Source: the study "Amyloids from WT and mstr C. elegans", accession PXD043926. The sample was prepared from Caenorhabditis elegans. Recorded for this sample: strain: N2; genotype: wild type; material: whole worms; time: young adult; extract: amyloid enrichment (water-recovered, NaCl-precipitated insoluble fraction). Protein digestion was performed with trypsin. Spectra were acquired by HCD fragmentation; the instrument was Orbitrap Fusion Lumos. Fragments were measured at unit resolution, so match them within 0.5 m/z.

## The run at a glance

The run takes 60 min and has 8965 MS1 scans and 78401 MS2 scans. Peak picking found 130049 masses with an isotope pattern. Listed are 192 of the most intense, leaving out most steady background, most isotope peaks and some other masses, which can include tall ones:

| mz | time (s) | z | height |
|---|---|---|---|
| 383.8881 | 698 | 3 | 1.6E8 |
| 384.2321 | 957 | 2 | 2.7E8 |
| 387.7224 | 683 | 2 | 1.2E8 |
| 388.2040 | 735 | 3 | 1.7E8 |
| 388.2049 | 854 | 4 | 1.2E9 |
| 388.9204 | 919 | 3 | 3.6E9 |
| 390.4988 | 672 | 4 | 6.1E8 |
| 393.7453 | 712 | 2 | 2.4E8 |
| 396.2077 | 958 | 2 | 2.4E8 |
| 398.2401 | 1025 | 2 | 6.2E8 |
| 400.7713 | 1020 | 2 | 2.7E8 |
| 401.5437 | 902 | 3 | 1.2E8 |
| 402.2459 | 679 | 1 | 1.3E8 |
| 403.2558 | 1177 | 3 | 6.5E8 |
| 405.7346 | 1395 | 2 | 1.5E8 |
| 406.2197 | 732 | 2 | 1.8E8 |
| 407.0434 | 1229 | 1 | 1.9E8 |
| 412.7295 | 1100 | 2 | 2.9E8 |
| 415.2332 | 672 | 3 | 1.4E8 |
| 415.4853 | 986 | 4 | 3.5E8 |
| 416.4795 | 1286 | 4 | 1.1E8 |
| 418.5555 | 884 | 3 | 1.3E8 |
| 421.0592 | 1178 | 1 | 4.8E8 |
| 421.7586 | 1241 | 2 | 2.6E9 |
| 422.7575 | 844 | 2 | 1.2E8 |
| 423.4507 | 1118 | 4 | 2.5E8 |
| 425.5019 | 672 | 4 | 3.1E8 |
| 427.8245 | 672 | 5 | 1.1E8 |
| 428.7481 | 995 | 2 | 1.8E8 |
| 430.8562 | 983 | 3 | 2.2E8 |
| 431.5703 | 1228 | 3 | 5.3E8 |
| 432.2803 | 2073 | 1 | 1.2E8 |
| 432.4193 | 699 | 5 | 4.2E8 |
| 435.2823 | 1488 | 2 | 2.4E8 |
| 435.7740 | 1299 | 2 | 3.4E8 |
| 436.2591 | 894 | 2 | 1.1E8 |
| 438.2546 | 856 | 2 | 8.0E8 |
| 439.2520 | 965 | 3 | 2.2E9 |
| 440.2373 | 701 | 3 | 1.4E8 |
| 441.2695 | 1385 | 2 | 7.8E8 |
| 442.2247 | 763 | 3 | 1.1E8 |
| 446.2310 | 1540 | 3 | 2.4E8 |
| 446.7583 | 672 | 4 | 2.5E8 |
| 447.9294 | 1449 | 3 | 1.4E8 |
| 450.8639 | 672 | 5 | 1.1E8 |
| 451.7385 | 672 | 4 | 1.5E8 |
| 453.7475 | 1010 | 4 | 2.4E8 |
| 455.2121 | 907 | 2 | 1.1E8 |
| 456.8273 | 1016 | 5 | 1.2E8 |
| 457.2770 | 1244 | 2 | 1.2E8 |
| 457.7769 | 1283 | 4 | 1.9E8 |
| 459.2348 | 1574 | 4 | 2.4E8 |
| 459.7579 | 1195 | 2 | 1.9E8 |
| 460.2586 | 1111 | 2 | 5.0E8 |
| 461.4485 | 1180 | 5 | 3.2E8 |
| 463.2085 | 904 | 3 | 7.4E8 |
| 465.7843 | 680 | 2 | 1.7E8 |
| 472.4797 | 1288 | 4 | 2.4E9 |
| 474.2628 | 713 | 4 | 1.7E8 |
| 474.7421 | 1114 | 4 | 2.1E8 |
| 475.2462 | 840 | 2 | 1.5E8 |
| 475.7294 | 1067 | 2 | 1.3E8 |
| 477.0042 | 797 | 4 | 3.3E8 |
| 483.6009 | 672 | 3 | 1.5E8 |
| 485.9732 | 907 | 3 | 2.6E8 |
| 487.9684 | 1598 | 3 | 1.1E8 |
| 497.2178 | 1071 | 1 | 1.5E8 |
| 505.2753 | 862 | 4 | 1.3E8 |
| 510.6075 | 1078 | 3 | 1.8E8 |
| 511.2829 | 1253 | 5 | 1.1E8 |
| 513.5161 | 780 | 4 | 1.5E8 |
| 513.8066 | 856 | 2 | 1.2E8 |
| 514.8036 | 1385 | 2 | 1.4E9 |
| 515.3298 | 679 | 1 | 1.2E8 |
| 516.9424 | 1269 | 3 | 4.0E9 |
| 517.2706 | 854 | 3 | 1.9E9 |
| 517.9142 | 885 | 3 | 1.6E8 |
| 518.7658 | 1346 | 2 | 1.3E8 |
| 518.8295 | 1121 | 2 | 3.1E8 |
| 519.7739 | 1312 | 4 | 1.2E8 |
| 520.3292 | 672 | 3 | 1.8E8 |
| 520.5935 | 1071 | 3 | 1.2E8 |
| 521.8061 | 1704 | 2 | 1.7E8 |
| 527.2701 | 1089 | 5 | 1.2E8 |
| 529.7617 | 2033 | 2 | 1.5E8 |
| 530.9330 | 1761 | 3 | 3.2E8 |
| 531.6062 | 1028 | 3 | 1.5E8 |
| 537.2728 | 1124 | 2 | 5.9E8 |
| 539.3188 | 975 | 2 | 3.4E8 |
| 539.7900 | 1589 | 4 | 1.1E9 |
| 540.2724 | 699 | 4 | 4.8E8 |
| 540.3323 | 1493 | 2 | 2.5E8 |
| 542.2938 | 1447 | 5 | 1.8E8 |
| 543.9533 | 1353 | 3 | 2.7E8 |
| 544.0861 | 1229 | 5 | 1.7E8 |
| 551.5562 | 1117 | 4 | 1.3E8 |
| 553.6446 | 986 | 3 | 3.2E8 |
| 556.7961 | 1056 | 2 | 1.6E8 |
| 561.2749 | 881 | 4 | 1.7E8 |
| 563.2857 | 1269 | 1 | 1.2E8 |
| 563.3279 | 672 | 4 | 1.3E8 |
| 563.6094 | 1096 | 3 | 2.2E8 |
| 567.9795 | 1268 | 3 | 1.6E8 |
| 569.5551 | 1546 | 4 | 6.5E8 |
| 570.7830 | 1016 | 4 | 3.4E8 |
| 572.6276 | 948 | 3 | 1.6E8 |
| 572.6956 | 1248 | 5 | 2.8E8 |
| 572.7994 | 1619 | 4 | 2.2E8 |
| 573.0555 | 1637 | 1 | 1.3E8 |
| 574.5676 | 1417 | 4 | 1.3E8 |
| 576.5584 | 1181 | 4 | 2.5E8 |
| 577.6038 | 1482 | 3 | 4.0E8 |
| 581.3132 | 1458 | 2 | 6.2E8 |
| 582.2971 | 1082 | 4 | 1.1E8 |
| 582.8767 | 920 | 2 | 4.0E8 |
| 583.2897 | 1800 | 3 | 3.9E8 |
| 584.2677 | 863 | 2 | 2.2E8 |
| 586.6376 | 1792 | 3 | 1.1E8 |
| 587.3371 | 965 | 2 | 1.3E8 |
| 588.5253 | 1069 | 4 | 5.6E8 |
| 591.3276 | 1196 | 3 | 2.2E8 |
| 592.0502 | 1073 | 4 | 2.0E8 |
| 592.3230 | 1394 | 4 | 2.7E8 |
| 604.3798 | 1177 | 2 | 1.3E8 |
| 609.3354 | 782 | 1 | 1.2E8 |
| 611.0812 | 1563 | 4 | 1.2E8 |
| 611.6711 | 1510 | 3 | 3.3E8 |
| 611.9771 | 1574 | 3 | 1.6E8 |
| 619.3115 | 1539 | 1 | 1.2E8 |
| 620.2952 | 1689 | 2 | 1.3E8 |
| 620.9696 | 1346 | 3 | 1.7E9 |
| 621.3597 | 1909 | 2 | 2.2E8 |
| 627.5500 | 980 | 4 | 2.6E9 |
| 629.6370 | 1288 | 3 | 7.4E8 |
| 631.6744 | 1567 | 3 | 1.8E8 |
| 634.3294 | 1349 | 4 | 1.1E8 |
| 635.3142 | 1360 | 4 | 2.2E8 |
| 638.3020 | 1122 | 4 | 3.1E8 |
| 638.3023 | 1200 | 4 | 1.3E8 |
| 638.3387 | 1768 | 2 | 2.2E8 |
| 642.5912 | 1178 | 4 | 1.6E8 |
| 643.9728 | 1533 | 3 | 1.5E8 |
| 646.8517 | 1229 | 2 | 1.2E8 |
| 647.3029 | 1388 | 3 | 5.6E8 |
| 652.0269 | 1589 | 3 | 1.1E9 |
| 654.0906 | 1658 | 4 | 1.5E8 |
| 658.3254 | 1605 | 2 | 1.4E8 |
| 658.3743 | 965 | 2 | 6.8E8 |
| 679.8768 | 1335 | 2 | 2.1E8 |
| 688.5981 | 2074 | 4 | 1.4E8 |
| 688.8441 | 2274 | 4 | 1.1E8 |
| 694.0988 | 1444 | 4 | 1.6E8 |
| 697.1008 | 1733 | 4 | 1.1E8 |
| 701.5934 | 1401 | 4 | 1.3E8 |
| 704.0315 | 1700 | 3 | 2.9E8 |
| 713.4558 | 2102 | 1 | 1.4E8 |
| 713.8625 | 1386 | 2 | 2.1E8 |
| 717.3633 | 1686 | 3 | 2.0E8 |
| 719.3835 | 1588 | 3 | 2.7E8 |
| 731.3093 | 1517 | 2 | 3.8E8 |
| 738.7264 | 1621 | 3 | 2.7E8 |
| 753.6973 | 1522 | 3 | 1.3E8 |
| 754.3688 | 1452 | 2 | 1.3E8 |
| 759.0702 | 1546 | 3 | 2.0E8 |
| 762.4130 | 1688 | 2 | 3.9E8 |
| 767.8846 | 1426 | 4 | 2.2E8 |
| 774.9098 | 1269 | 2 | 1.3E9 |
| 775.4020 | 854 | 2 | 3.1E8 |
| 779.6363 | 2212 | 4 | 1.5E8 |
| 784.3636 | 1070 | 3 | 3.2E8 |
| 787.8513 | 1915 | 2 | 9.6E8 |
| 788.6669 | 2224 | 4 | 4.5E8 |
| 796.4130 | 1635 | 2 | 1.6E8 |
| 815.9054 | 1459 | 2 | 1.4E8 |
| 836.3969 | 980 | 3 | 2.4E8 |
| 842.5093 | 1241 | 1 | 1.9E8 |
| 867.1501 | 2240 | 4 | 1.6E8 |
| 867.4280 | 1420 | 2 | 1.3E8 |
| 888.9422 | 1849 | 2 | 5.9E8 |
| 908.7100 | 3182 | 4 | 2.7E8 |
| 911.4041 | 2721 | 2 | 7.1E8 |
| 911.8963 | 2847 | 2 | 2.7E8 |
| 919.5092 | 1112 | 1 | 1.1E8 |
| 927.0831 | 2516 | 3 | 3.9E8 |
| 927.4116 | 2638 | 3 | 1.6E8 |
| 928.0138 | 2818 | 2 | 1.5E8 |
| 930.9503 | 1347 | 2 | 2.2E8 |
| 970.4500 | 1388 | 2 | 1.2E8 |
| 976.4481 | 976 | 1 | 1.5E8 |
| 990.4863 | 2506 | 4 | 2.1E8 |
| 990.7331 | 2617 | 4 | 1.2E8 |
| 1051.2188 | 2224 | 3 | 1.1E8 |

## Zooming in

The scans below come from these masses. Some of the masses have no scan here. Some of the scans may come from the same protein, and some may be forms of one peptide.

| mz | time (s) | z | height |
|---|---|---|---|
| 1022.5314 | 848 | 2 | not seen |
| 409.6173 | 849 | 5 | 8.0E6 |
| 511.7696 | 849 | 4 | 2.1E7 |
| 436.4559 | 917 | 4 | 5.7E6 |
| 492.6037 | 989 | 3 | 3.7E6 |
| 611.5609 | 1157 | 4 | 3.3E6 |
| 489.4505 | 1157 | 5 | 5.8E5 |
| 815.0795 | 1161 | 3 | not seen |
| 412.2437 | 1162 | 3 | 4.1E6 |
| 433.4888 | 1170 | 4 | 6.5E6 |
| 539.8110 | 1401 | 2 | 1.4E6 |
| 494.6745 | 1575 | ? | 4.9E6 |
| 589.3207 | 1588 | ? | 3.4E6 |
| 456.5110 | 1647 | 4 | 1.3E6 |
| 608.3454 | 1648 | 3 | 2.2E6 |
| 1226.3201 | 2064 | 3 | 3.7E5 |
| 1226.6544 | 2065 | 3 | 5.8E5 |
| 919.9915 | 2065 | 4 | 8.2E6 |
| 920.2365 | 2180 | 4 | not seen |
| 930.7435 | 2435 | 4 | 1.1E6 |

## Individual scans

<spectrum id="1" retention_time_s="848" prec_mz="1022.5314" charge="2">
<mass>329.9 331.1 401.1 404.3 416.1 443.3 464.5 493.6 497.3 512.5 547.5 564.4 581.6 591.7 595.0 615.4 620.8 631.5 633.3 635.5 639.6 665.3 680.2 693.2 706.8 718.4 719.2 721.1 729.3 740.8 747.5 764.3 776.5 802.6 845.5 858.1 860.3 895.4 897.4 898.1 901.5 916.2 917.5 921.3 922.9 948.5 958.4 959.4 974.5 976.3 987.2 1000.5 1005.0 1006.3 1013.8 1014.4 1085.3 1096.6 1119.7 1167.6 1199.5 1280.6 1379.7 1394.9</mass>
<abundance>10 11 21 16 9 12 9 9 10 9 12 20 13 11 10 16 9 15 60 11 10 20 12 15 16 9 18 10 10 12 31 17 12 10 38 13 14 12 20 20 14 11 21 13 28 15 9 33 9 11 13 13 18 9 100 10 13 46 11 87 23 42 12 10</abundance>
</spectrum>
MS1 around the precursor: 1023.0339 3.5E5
Peak labels:
  1013.8 precursor-H2O++
  1167.6 y10
  633.3 y5
  1096.6 y9
  1280.6 y11
  845.5 y7
  959.4 y8
  747.5 b8-NH3
  1199.5 b12
  665.3 b7
  564.4 b6
  764.3 b8
  615.4 y5-H2O
  404.3 y3
  948.5 b10
  860.3 b9-NH3
  858.1 y15++
  1085.3 b11
  987.2 y18++
  776.5 y14++
  1379.7 y12
  329.9 b4
Candidate sequences:
1. ASGNYATVIAHNPDTKKTR	very high
From: Large ribosomal subunit protein uL2 (rpl-8, Q9XVF7)

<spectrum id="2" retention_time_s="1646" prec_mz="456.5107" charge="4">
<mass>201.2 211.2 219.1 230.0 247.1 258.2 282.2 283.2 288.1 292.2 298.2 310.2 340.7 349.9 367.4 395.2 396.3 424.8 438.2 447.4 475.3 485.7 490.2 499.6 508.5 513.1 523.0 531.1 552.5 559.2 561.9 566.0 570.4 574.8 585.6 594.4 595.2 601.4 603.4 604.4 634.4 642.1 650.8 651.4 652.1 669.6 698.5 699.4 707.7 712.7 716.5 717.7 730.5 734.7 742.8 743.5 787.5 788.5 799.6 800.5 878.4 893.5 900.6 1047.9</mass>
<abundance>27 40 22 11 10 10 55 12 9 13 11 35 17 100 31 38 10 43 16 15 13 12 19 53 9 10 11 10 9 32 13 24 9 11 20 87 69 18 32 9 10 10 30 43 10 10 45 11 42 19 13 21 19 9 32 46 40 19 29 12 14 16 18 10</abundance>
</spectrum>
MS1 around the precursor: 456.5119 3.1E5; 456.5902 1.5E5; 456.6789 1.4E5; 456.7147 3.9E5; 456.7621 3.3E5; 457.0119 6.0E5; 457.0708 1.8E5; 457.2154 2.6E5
Peak labels:
  349.9 y5++
  594.4 y9++
  698.5 y5
  707.7 y11++ or b8
  310.2 y2
  559.2 y8++
  742.8 y12++
  650.8 y10++
  799.6 y13++
  566.0 y14+++
  601.4 y4
  438.2 y3
  699.4 y5 13C
Candidate sequences:
1. GAPLAIIAFRDPYKYK	very high
From: Large ribosomal subunit protein uL2 (rpl-8, Q9XVF7)

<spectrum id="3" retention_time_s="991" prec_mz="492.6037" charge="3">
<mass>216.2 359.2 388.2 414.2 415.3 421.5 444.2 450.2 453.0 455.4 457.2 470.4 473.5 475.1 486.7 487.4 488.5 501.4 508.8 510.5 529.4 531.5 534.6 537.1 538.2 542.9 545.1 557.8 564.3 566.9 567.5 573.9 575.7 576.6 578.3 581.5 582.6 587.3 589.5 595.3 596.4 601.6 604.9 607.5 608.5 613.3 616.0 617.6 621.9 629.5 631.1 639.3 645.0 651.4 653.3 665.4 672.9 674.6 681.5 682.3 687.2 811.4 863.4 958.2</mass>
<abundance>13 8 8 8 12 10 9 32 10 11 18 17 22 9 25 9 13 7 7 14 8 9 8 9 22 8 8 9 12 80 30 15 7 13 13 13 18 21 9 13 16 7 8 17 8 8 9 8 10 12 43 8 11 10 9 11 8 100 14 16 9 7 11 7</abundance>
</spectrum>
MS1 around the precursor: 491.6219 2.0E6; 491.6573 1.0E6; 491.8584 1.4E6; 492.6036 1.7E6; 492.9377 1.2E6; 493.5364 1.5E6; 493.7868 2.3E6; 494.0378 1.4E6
Peak labels:
  674.6 y11++
  566.9 y9++
  631.1 y10++
  450.2 y11+++
  486.7 precursor-H2O+++
  538.2 y4
  457.2 b5
  510.5 y8++
  863.4 y7
  651.4 b12++
  653.3 y5
  613.3 b6
  501.4 y8-H2O++
Candidate sequences:
1. GASKLRPLDYAER	very high
From: Large ribosomal subunit protein uL2 (rpl-8, Q9XVF7)

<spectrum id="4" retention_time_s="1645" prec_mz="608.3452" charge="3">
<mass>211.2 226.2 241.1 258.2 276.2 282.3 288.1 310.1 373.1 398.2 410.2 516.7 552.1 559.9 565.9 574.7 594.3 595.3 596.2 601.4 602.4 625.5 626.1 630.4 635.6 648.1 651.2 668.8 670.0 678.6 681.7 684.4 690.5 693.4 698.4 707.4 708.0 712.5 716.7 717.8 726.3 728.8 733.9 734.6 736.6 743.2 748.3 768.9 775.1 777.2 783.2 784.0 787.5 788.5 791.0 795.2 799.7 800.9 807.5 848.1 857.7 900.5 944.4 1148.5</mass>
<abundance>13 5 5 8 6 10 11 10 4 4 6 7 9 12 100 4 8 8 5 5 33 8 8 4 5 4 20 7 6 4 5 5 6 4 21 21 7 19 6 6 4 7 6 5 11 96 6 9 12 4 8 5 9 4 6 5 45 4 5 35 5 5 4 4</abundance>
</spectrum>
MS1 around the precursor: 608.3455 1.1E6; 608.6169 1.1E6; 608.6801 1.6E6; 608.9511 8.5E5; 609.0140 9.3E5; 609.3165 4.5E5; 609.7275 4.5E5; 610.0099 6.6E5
The same neutral mass as scan 2, at another charge and at about the same time. Shared peaks include scan 2's y2, y4, y5, y9++, y10++, y12++, y13++ and y14+++.
Peak labels:
  565.9 y14+++
  743.2 y12++
  799.7 y13++
  848.1 y14++
  602.4 precursor-H2O+++
  707.4 b8 or y11++
  698.4 y5
  651.2 y10++
  559.9 b15+++ or y14-H2O+++
  310.1 y2
  594.3 y9++
  410.2 b5
  226.2 b3
  601.4 y4
  693.4 b13++
Candidate sequences:
1. GAPLAIIAFRDPYKYK	very high
From: Large ribosomal subunit protein uL2 (rpl-8, Q9XVF7)

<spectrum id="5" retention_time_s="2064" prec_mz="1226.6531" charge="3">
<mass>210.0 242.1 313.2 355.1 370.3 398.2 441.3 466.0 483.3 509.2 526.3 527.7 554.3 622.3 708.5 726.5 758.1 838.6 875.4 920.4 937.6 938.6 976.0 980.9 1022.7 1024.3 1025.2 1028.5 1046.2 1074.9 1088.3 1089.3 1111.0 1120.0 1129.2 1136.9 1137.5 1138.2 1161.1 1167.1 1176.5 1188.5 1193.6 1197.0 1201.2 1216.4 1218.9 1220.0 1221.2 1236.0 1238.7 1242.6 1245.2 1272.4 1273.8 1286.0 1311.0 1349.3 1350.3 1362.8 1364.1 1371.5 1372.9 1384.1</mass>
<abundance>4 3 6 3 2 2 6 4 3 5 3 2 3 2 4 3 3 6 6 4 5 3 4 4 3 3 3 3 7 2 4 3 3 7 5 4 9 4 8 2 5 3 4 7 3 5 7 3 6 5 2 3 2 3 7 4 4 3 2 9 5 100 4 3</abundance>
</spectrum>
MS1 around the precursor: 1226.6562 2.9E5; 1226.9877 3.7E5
Peak labels:
  1137.5 y21++
  1273.8 b13-H2O
  838.6 b8
  313.2 b3
  441.3 b4
  937.6 b9
  1024.3 y19++
  554.3 b5
  938.6 b9 13C
Candidate sequences:
1. AQIQIGNIVPVGTLPEGTTIC[Carbamidomethyl]NVENKSGDRGVIAR selected as M+1	high
From: Large ribosomal subunit protein uL2 (rpl-8, Q9XVF7)

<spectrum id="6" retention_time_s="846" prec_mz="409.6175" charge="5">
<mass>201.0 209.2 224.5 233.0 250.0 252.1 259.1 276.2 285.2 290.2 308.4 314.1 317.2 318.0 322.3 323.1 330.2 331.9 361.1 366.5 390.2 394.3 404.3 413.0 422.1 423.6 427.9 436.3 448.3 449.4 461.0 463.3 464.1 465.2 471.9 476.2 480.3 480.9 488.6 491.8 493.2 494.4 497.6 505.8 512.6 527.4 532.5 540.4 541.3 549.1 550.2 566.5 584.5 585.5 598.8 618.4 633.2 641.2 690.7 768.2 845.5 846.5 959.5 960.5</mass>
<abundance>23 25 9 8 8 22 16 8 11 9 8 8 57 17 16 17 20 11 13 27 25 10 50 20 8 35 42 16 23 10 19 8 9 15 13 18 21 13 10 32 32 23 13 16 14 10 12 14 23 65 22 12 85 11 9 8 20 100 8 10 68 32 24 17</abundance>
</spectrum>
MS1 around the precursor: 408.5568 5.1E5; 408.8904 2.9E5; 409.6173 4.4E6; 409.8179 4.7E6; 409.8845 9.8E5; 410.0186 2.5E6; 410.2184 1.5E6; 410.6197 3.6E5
Same neutral mass as scan 1, in a different charge state and at about the same time. The peaks in common include scan 1's b4, y3, y7 and y8.
Peak labels:
  641.2 y11++
  584.5 y10++
  845.5 y7
  549.1 y9++
  317.2 y5++
  404.3 y3
  427.9 y11+++
  846.5 y7 13C
  493.2 b5
  959.5 y8
  480.3 y8++
  330.2 b4
  960.5 y8 13C
  259.1 y2-NH3
  465.2 a5
  532.5 y4
  276.2 y2
  690.7 y12++
Candidate sequences:
1. ASGNYATVIAHNPDTKKTR	very high
From: Large ribosomal subunit protein uL2 (rpl-8, Q9XVF7)

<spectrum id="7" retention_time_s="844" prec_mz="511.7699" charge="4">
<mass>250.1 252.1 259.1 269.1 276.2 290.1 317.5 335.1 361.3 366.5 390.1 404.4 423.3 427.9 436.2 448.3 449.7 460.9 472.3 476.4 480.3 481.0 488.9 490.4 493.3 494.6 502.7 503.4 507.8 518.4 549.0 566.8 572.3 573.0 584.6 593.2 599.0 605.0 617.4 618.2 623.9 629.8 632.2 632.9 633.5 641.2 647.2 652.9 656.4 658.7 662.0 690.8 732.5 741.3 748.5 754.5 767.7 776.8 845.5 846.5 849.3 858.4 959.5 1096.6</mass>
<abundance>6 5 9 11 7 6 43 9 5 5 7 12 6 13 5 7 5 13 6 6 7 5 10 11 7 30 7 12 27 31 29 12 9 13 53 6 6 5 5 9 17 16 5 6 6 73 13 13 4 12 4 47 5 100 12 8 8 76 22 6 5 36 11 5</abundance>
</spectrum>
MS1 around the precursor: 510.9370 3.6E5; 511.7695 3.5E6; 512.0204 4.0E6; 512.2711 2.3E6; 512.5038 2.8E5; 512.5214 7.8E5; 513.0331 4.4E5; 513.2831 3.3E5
Same neutral mass as scan 6, at another charge and at about the same time. Recurring here: scan 6's y7, y8, y8++, y9++, y10++, y11++, y11+++ and y12++.
Peak labels:
  741.3 y13++
  776.8 y14++
  641.2 y11++
  584.6 y10++
  690.8 y12++
  317.5 y5++
  858.4 y15++
  518.4 y14+++
  494.6 y13+++
  549.0 y9++
  845.5 y7
  629.8 y17+++
  427.9 y11+++
  460.9 y12+++
  647.2 b7-H2O
  658.7 y18+++
  748.5 y6
  404.4 y3
  959.5 y8
  259.1 y2-NH3
  276.2 y2
  493.3 b5
  480.3 y8++
  423.3 y7++
  846.5 y7 13C
  633.5 y5
  1096.6 y9
Candidate sequences:
1. ASGNYATVIAHNPDTKKTR	very high
From: Large ribosomal subunit protein uL2 (rpl-8, Q9XVF7)

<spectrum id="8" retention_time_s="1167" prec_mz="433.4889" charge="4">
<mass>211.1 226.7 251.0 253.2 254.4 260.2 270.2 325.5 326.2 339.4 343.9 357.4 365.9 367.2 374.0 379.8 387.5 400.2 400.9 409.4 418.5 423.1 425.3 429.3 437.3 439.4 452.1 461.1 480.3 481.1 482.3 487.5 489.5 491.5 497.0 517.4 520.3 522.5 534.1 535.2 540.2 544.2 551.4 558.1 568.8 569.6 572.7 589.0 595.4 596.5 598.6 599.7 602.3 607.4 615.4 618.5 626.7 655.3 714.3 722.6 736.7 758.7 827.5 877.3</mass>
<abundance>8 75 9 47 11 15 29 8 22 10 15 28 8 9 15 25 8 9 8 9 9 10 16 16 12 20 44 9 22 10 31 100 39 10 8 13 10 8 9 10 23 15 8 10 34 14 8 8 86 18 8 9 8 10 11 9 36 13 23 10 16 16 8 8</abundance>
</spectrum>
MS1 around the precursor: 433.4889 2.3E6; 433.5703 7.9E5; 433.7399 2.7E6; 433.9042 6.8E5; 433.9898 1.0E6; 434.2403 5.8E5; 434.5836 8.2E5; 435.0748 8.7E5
Peak labels:
  487.5 y8++
  595.4 b5
  253.2 b2-NH3
  452.1 y7++
  626.7 y10++ or b10++
  568.8 y9++
  270.2 b2
  379.8 b6++ or y9+++
  480.3 y4 or b4
  596.5 b5 13C
  429.3 precursor-H2O++++
  260.2 y2
  558.1 b9++
  367.2 b3
  387.5 y6++
  325.5 y8+++
Candidate sequences:
1. LRPLDYAERHGYIK	very high
From: Large ribosomal subunit protein uL2 (rpl-8, Q9XVF7)

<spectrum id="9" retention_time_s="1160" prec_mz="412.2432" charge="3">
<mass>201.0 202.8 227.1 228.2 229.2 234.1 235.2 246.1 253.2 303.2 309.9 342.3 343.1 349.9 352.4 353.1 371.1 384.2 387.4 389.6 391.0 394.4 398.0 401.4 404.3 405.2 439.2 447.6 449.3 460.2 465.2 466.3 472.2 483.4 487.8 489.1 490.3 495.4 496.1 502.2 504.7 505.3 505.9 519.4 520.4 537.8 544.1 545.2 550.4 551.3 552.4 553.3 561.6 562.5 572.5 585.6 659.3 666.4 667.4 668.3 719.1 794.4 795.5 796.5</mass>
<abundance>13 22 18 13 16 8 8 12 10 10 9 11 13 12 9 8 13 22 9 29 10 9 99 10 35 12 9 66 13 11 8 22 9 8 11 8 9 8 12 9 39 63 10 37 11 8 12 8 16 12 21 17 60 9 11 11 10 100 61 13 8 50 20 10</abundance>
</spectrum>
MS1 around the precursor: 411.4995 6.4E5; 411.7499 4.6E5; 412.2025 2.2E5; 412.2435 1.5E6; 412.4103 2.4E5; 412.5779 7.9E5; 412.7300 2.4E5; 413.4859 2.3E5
Peak labels:
  666.4 y5
  398.0 y6++
  447.6 y7++
  505.3 y8++
  561.6 y9++
  794.4 y6
  519.4 y4
  404.3 y3
  202.8 y3++
  795.5 y6 13C
  227.1 b2
  405.2 y3 13C
  342.3 b3
  520.4 y4 13C
  303.2 y2
Candidate sequences:
1. LLDVKFDTKR	very high
From: Long chain fatty acid elongase 1 (elo-1, G5EEE5)

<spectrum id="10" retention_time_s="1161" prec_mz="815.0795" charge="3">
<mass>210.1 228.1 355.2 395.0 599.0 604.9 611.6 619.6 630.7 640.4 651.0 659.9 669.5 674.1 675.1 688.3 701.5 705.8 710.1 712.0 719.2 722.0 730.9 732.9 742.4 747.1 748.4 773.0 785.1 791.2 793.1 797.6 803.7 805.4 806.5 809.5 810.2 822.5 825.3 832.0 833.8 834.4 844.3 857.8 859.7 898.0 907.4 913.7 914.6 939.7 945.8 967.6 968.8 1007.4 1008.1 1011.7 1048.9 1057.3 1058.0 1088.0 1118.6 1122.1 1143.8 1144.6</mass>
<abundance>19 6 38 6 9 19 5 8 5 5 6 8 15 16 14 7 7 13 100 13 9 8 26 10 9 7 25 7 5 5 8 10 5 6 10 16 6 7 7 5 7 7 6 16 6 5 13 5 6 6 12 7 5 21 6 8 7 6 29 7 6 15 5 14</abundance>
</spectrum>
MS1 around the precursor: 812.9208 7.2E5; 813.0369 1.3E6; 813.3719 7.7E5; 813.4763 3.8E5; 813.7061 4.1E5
Peak labels:
  1058.0 y20++
  1007.4 y19++
  809.5 precursor-H2O+++
  857.8 y16++
  1122.1 y21++
  907.4 y17++
  806.5 b16++
  797.6 b16-H2O++
  742.4 b15++
  822.5 y15++
  1118.6 y10
Candidate sequences:
1. TVKTTVVAAEGMHTGQFIHC[Carbamidomethyl]GAK	very high
From: Large ribosomal subunit protein uL2 (rpl-8, Q9XVF7)

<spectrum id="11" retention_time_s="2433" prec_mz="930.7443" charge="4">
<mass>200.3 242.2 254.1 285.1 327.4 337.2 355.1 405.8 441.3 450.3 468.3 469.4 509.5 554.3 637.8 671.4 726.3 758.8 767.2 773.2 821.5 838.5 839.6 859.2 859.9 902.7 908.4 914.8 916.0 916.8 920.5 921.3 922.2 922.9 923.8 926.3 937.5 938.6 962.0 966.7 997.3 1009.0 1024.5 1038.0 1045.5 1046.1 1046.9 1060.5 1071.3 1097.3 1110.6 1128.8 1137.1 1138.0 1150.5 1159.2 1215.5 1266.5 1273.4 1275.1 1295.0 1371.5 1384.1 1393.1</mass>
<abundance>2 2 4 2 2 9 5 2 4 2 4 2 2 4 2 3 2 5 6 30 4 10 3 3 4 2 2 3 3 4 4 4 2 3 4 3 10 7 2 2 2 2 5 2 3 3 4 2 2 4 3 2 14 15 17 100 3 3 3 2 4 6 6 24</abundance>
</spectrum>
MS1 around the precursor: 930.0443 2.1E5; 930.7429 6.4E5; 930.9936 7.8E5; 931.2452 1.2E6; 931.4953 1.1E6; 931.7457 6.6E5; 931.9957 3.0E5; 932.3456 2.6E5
Peak labels:
  773.2 y21+++
  1150.5 y21-NH3++
  838.5 b8
  937.5 b9
  938.6 b9 13C
  920.5 b9-NH3
  821.5 b8-NH3
  554.3 b5
  839.6 b8 13C
  1045.5 y19++
  671.4 y6
  200.3 b2
Candidate sequences:
1. AQIQIGNIVPVGTLPEGTTIC[Carbamidomethyl]NVENK[Carbamyl]SGDRGVIAR	very low
From: Large ribosomal subunit protein uL2 (rpl-8, Q9XVF7), if the peptide is right

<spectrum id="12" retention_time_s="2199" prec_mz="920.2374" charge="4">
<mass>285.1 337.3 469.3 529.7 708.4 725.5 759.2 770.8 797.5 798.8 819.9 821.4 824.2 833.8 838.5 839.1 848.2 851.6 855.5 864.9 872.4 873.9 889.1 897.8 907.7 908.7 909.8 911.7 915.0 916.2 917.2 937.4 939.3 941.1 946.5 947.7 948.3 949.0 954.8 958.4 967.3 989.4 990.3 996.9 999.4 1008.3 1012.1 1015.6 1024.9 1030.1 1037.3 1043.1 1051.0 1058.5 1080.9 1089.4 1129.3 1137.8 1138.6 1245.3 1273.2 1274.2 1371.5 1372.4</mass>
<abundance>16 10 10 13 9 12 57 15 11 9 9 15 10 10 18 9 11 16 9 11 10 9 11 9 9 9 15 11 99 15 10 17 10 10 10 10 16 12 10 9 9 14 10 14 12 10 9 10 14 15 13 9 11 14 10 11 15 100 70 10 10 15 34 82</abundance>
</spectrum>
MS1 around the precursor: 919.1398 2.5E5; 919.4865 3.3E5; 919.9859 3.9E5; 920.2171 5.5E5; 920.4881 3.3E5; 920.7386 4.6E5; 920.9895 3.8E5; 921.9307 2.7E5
Peak labels:
  1137.8 y21++
  759.2 y21+++
  1371.5 y26++
  838.5 b8 or y15++
  937.4 b9
  285.1 a3
  821.4 b8-NH3
  1058.5 y10
  1024.9 y19++
  529.7 y10++
  1089.4 y20++
  947.7 y27+++
  1273.2 y24++
  708.4 b7-NH3
Candidate sequences:
1. AQIQIGNIVPVGTLPEGTTIC[Carbamidomethyl]NVEN[Deamidated]KSGDRGVIAR	very low
2. AQIQIGNIVPVGTLPEGTTIC[Carbamidomethyl]N[Deamidated]VENKSGDRGVIAR	very low
From: Large ribosomal subunit protein uL2 (rpl-8, Q9XVF7), if the peptide is right

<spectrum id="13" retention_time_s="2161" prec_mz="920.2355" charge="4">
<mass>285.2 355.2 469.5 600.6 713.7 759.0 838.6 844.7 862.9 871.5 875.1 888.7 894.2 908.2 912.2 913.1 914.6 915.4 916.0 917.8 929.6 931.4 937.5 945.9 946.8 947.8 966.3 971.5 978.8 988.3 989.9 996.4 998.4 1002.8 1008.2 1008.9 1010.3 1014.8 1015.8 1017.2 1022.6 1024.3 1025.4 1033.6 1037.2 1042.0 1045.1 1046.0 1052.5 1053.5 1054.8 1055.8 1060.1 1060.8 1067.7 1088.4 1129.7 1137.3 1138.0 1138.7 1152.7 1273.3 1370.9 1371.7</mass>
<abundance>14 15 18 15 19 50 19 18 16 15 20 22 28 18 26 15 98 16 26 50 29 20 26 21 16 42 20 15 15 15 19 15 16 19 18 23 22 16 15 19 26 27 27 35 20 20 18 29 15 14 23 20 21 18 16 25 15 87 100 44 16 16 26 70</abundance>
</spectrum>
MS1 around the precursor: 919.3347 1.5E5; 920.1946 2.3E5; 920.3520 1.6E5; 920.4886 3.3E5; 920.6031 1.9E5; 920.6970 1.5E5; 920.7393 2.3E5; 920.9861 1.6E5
Peak labels:
  1138.0 y21++
  914.6 y26+++ or y9-NH3
  1371.7 y26++
  759.0 y21+++
  947.8 y27+++
  916.0 precursor-H2O++++
  937.5 b9
  945.9 b19++ or y17++
  931.4 y9
  838.6 b8 or y15++
  844.7 b17++ or y8
  1273.3 y24++
  996.4 y18++
  285.2 a3
Candidate sequences:
1. AQIQIGNIVPVGTLPEGTTIC[Carbamidomethyl]NVENKSGDR[Deamidated]GVIAR	very low
2. AQIQIGNIVPVGTLPEGTTIC[Carbamidomethyl]N[Deamidated]VENKSGDRGVIAR	very low
3. AQIQIGNIVPVGTLPEGTTIC[Carbamidomethyl]NVEN[Deamidated]KSGDRGVIAR	very low
From: Large ribosomal subunit protein uL2 (rpl-8, Q9XVF7), if the peptide is right

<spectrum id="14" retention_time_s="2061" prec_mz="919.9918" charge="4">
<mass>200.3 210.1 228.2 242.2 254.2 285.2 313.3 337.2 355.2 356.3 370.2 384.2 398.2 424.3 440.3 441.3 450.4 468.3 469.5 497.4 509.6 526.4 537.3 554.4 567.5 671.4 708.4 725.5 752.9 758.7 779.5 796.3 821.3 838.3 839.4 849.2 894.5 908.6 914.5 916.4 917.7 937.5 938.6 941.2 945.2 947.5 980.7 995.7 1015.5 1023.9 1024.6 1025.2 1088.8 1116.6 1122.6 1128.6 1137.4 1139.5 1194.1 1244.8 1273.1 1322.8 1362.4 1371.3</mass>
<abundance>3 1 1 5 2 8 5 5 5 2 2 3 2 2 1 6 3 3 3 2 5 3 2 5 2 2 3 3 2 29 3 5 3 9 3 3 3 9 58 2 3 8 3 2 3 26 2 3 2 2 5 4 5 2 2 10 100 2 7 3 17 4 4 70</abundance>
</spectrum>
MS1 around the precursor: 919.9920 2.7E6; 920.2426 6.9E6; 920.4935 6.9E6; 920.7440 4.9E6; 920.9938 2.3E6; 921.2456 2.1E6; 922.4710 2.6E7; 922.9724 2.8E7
Peak labels:
  1137.4 y21++
  914.5 y26+++
  758.7 y21+++
  947.5 y27+++
  1273.1 y24++
  908.6 y26-H2O+++ or y26-NH3+++
  838.3 b8 or y15++
  285.2 a3
  937.5 b9
  1088.8 y20++
  313.3 b3
  554.4 b5
  725.5 b7
  894.5 y16++
  200.3 b2
  945.2 y17++
  938.6 b9 13C
  526.4 a5
  708.4 b7-NH3
  995.7 y18++
  671.4 y6
Candidate sequences:
1. AQIQIGNIVPVGTLPEGTTIC[Carbamidomethyl]NVENKSGDRGVIAR	high
From: Large ribosomal subunit protein uL2 (rpl-8, Q9XVF7)

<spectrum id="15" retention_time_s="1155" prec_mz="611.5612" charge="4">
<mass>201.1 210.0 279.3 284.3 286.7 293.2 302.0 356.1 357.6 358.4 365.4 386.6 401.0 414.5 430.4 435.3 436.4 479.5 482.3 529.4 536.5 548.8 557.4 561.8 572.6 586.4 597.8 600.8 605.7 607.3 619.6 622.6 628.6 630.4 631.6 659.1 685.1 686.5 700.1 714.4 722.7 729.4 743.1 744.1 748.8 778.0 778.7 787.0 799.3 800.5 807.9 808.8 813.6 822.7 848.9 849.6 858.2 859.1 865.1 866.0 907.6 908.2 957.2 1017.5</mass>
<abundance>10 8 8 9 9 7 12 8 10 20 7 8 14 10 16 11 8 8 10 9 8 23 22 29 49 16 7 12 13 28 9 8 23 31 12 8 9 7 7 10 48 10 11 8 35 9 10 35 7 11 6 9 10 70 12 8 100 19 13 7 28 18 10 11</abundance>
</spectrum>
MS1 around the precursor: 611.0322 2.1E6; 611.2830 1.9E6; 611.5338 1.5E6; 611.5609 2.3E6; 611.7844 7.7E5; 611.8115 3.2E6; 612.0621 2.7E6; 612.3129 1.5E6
The same neutral mass as scan 10, in a different charge state and at about the same time. Recurring here: that scan's y15++, y16++ and y17++.
Peak labels:
  858.2 y16++
  822.7 y15++
  572.6 y16+++ or y5
  722.7 y13++
  748.8 y21+++
  787.0 y14++
  630.4 b6
  907.6 y17++
  607.3 precursor-H2O++++
  628.6 y11++
  430.4 b4
  401.0 b8++
  605.7 y17+++
  631.6 b6 13C
  800.5 b8
  1017.5 y9
  435.3 y4
  482.3 y13+++
  729.4 b7
  957.2 y18++
  529.4 b11++
  286.7 y5++
  365.4 b7++
Candidate sequences:
1. TVKTTVVAAEGMHTGQFIHC[Carbamidomethyl]GAK	very high
From: Large ribosomal subunit protein uL2 (rpl-8, Q9XVF7)

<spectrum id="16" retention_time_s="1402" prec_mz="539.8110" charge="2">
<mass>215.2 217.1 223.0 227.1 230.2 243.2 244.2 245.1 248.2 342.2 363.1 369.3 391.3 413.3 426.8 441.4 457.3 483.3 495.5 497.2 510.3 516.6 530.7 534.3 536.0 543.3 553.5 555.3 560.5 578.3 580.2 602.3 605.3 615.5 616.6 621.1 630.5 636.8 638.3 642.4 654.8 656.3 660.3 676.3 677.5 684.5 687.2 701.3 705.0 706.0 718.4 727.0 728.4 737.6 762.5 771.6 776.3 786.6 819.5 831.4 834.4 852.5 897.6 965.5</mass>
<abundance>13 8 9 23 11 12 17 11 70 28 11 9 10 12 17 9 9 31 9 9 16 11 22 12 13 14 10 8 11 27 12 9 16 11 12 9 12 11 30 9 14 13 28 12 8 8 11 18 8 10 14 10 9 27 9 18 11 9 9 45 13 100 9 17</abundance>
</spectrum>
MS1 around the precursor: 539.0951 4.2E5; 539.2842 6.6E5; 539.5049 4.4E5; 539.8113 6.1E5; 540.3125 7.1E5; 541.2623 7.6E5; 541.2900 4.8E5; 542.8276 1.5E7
Compared with scan 9, the neutral mass is about 156.10 Da lighter. Recurring here: scan 9's b2 and b3. Moved by the same mass, divided by the ion's charge: scan 9's y3 to 248.2 (y2 here), y4 to 363.1 (y3 here), y5 to 510.3 (y4 here), y6 to 638.3 (y5 here), y7++ to 369.3 (y6++ here).
Peak labels:
  852.5 y7
  248.2 y2
  831.4 b7
  483.3 y8++
  638.3 y5
  342.2 b3
  227.1 b2
  530.7 precursor-H2O++
  965.5 y8
  426.8 y7++
  510.3 y4
  834.4 y7-H2O
  363.1 y3
  369.3 y6++
Candidate sequences:
1. LLDVKFDTK	very high
From: Long chain fatty acid elongase 1 (elo-1, G5EEE5)

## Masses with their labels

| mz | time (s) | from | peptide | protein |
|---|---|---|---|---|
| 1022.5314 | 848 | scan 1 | ASGNYATVIAHNPDTKKTR | rpl-8 |
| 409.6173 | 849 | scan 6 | ASGNYATVIAHNPDTKKTR | rpl-8 |
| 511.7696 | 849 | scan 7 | ASGNYATVIAHNPDTKKTR | rpl-8 |
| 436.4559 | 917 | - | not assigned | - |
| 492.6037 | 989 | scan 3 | GASKLRPLDYAER | rpl-8 |
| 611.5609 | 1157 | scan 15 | TVKTTVVAAEGMHTGQFIHC[Carbamidomethyl]GAK | rpl-8 |
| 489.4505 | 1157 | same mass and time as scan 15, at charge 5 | TVKTTVVAAEGMHTGQFIHC[Carbamidomethyl]GAK | rpl-8 |
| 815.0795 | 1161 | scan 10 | TVKTTVVAAEGMHTGQFIHC[Carbamidomethyl]GAK | rpl-8 |
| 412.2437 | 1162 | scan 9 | LLDVKFDTKR | elo-1 |
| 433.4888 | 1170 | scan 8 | LRPLDYAERHGYIK | rpl-8 |
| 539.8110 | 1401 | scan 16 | LLDVKFDTK | elo-1 |
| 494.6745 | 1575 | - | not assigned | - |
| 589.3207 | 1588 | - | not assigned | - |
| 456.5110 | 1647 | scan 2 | GAPLAIIAFRDPYKYK | rpl-8 |
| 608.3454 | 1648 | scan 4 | GAPLAIIAFRDPYKYK | rpl-8 |
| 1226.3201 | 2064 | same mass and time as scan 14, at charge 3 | AQIQIGNIVPVGTLPEGTTIC[Carbamidomethyl]NVENKSGDRGVIAR | rpl-8 |
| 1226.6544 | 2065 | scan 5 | AQIQIGNIVPVGTLPEGTTIC[Carbamidomethyl]NVENKSGDRGVIAR selected as M+1 | rpl-8 |
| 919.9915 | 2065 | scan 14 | AQIQIGNIVPVGTLPEGTTIC[Carbamidomethyl]NVENKSGDRGVIAR | rpl-8 |
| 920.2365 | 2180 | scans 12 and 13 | AQIQIGNIVPVGTLPEGTTIC[Carbamidomethyl]NVEN[Deamidated]KSGDRGVIAR (only a guess) | rpl-8, if the peptide is right |
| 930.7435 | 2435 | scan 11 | AQIQIGNIVPVGTLPEGTTIC[Carbamidomethyl]NVENK[Carbamyl]SGDRGVIAR (only a guess) | rpl-8, if the peptide is right |

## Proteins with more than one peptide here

- Scans 1, 2, 3, 4, 5, 6, 7, 8, 10, 14 and 15: 6 peptides of Large ribosomal subunit protein uL2 (rpl-8, Q9XVF7). These scans cover residues 25-42 and 55-147 of its 260 residues. Scans 11, 12 and 13 may belong here too.
- Scans 9 and 16: 2 peptides of Long chain fatty acid elongase 1 (elo-1, G5EEE5). These scans cover residues 10-19 of its 288 residues.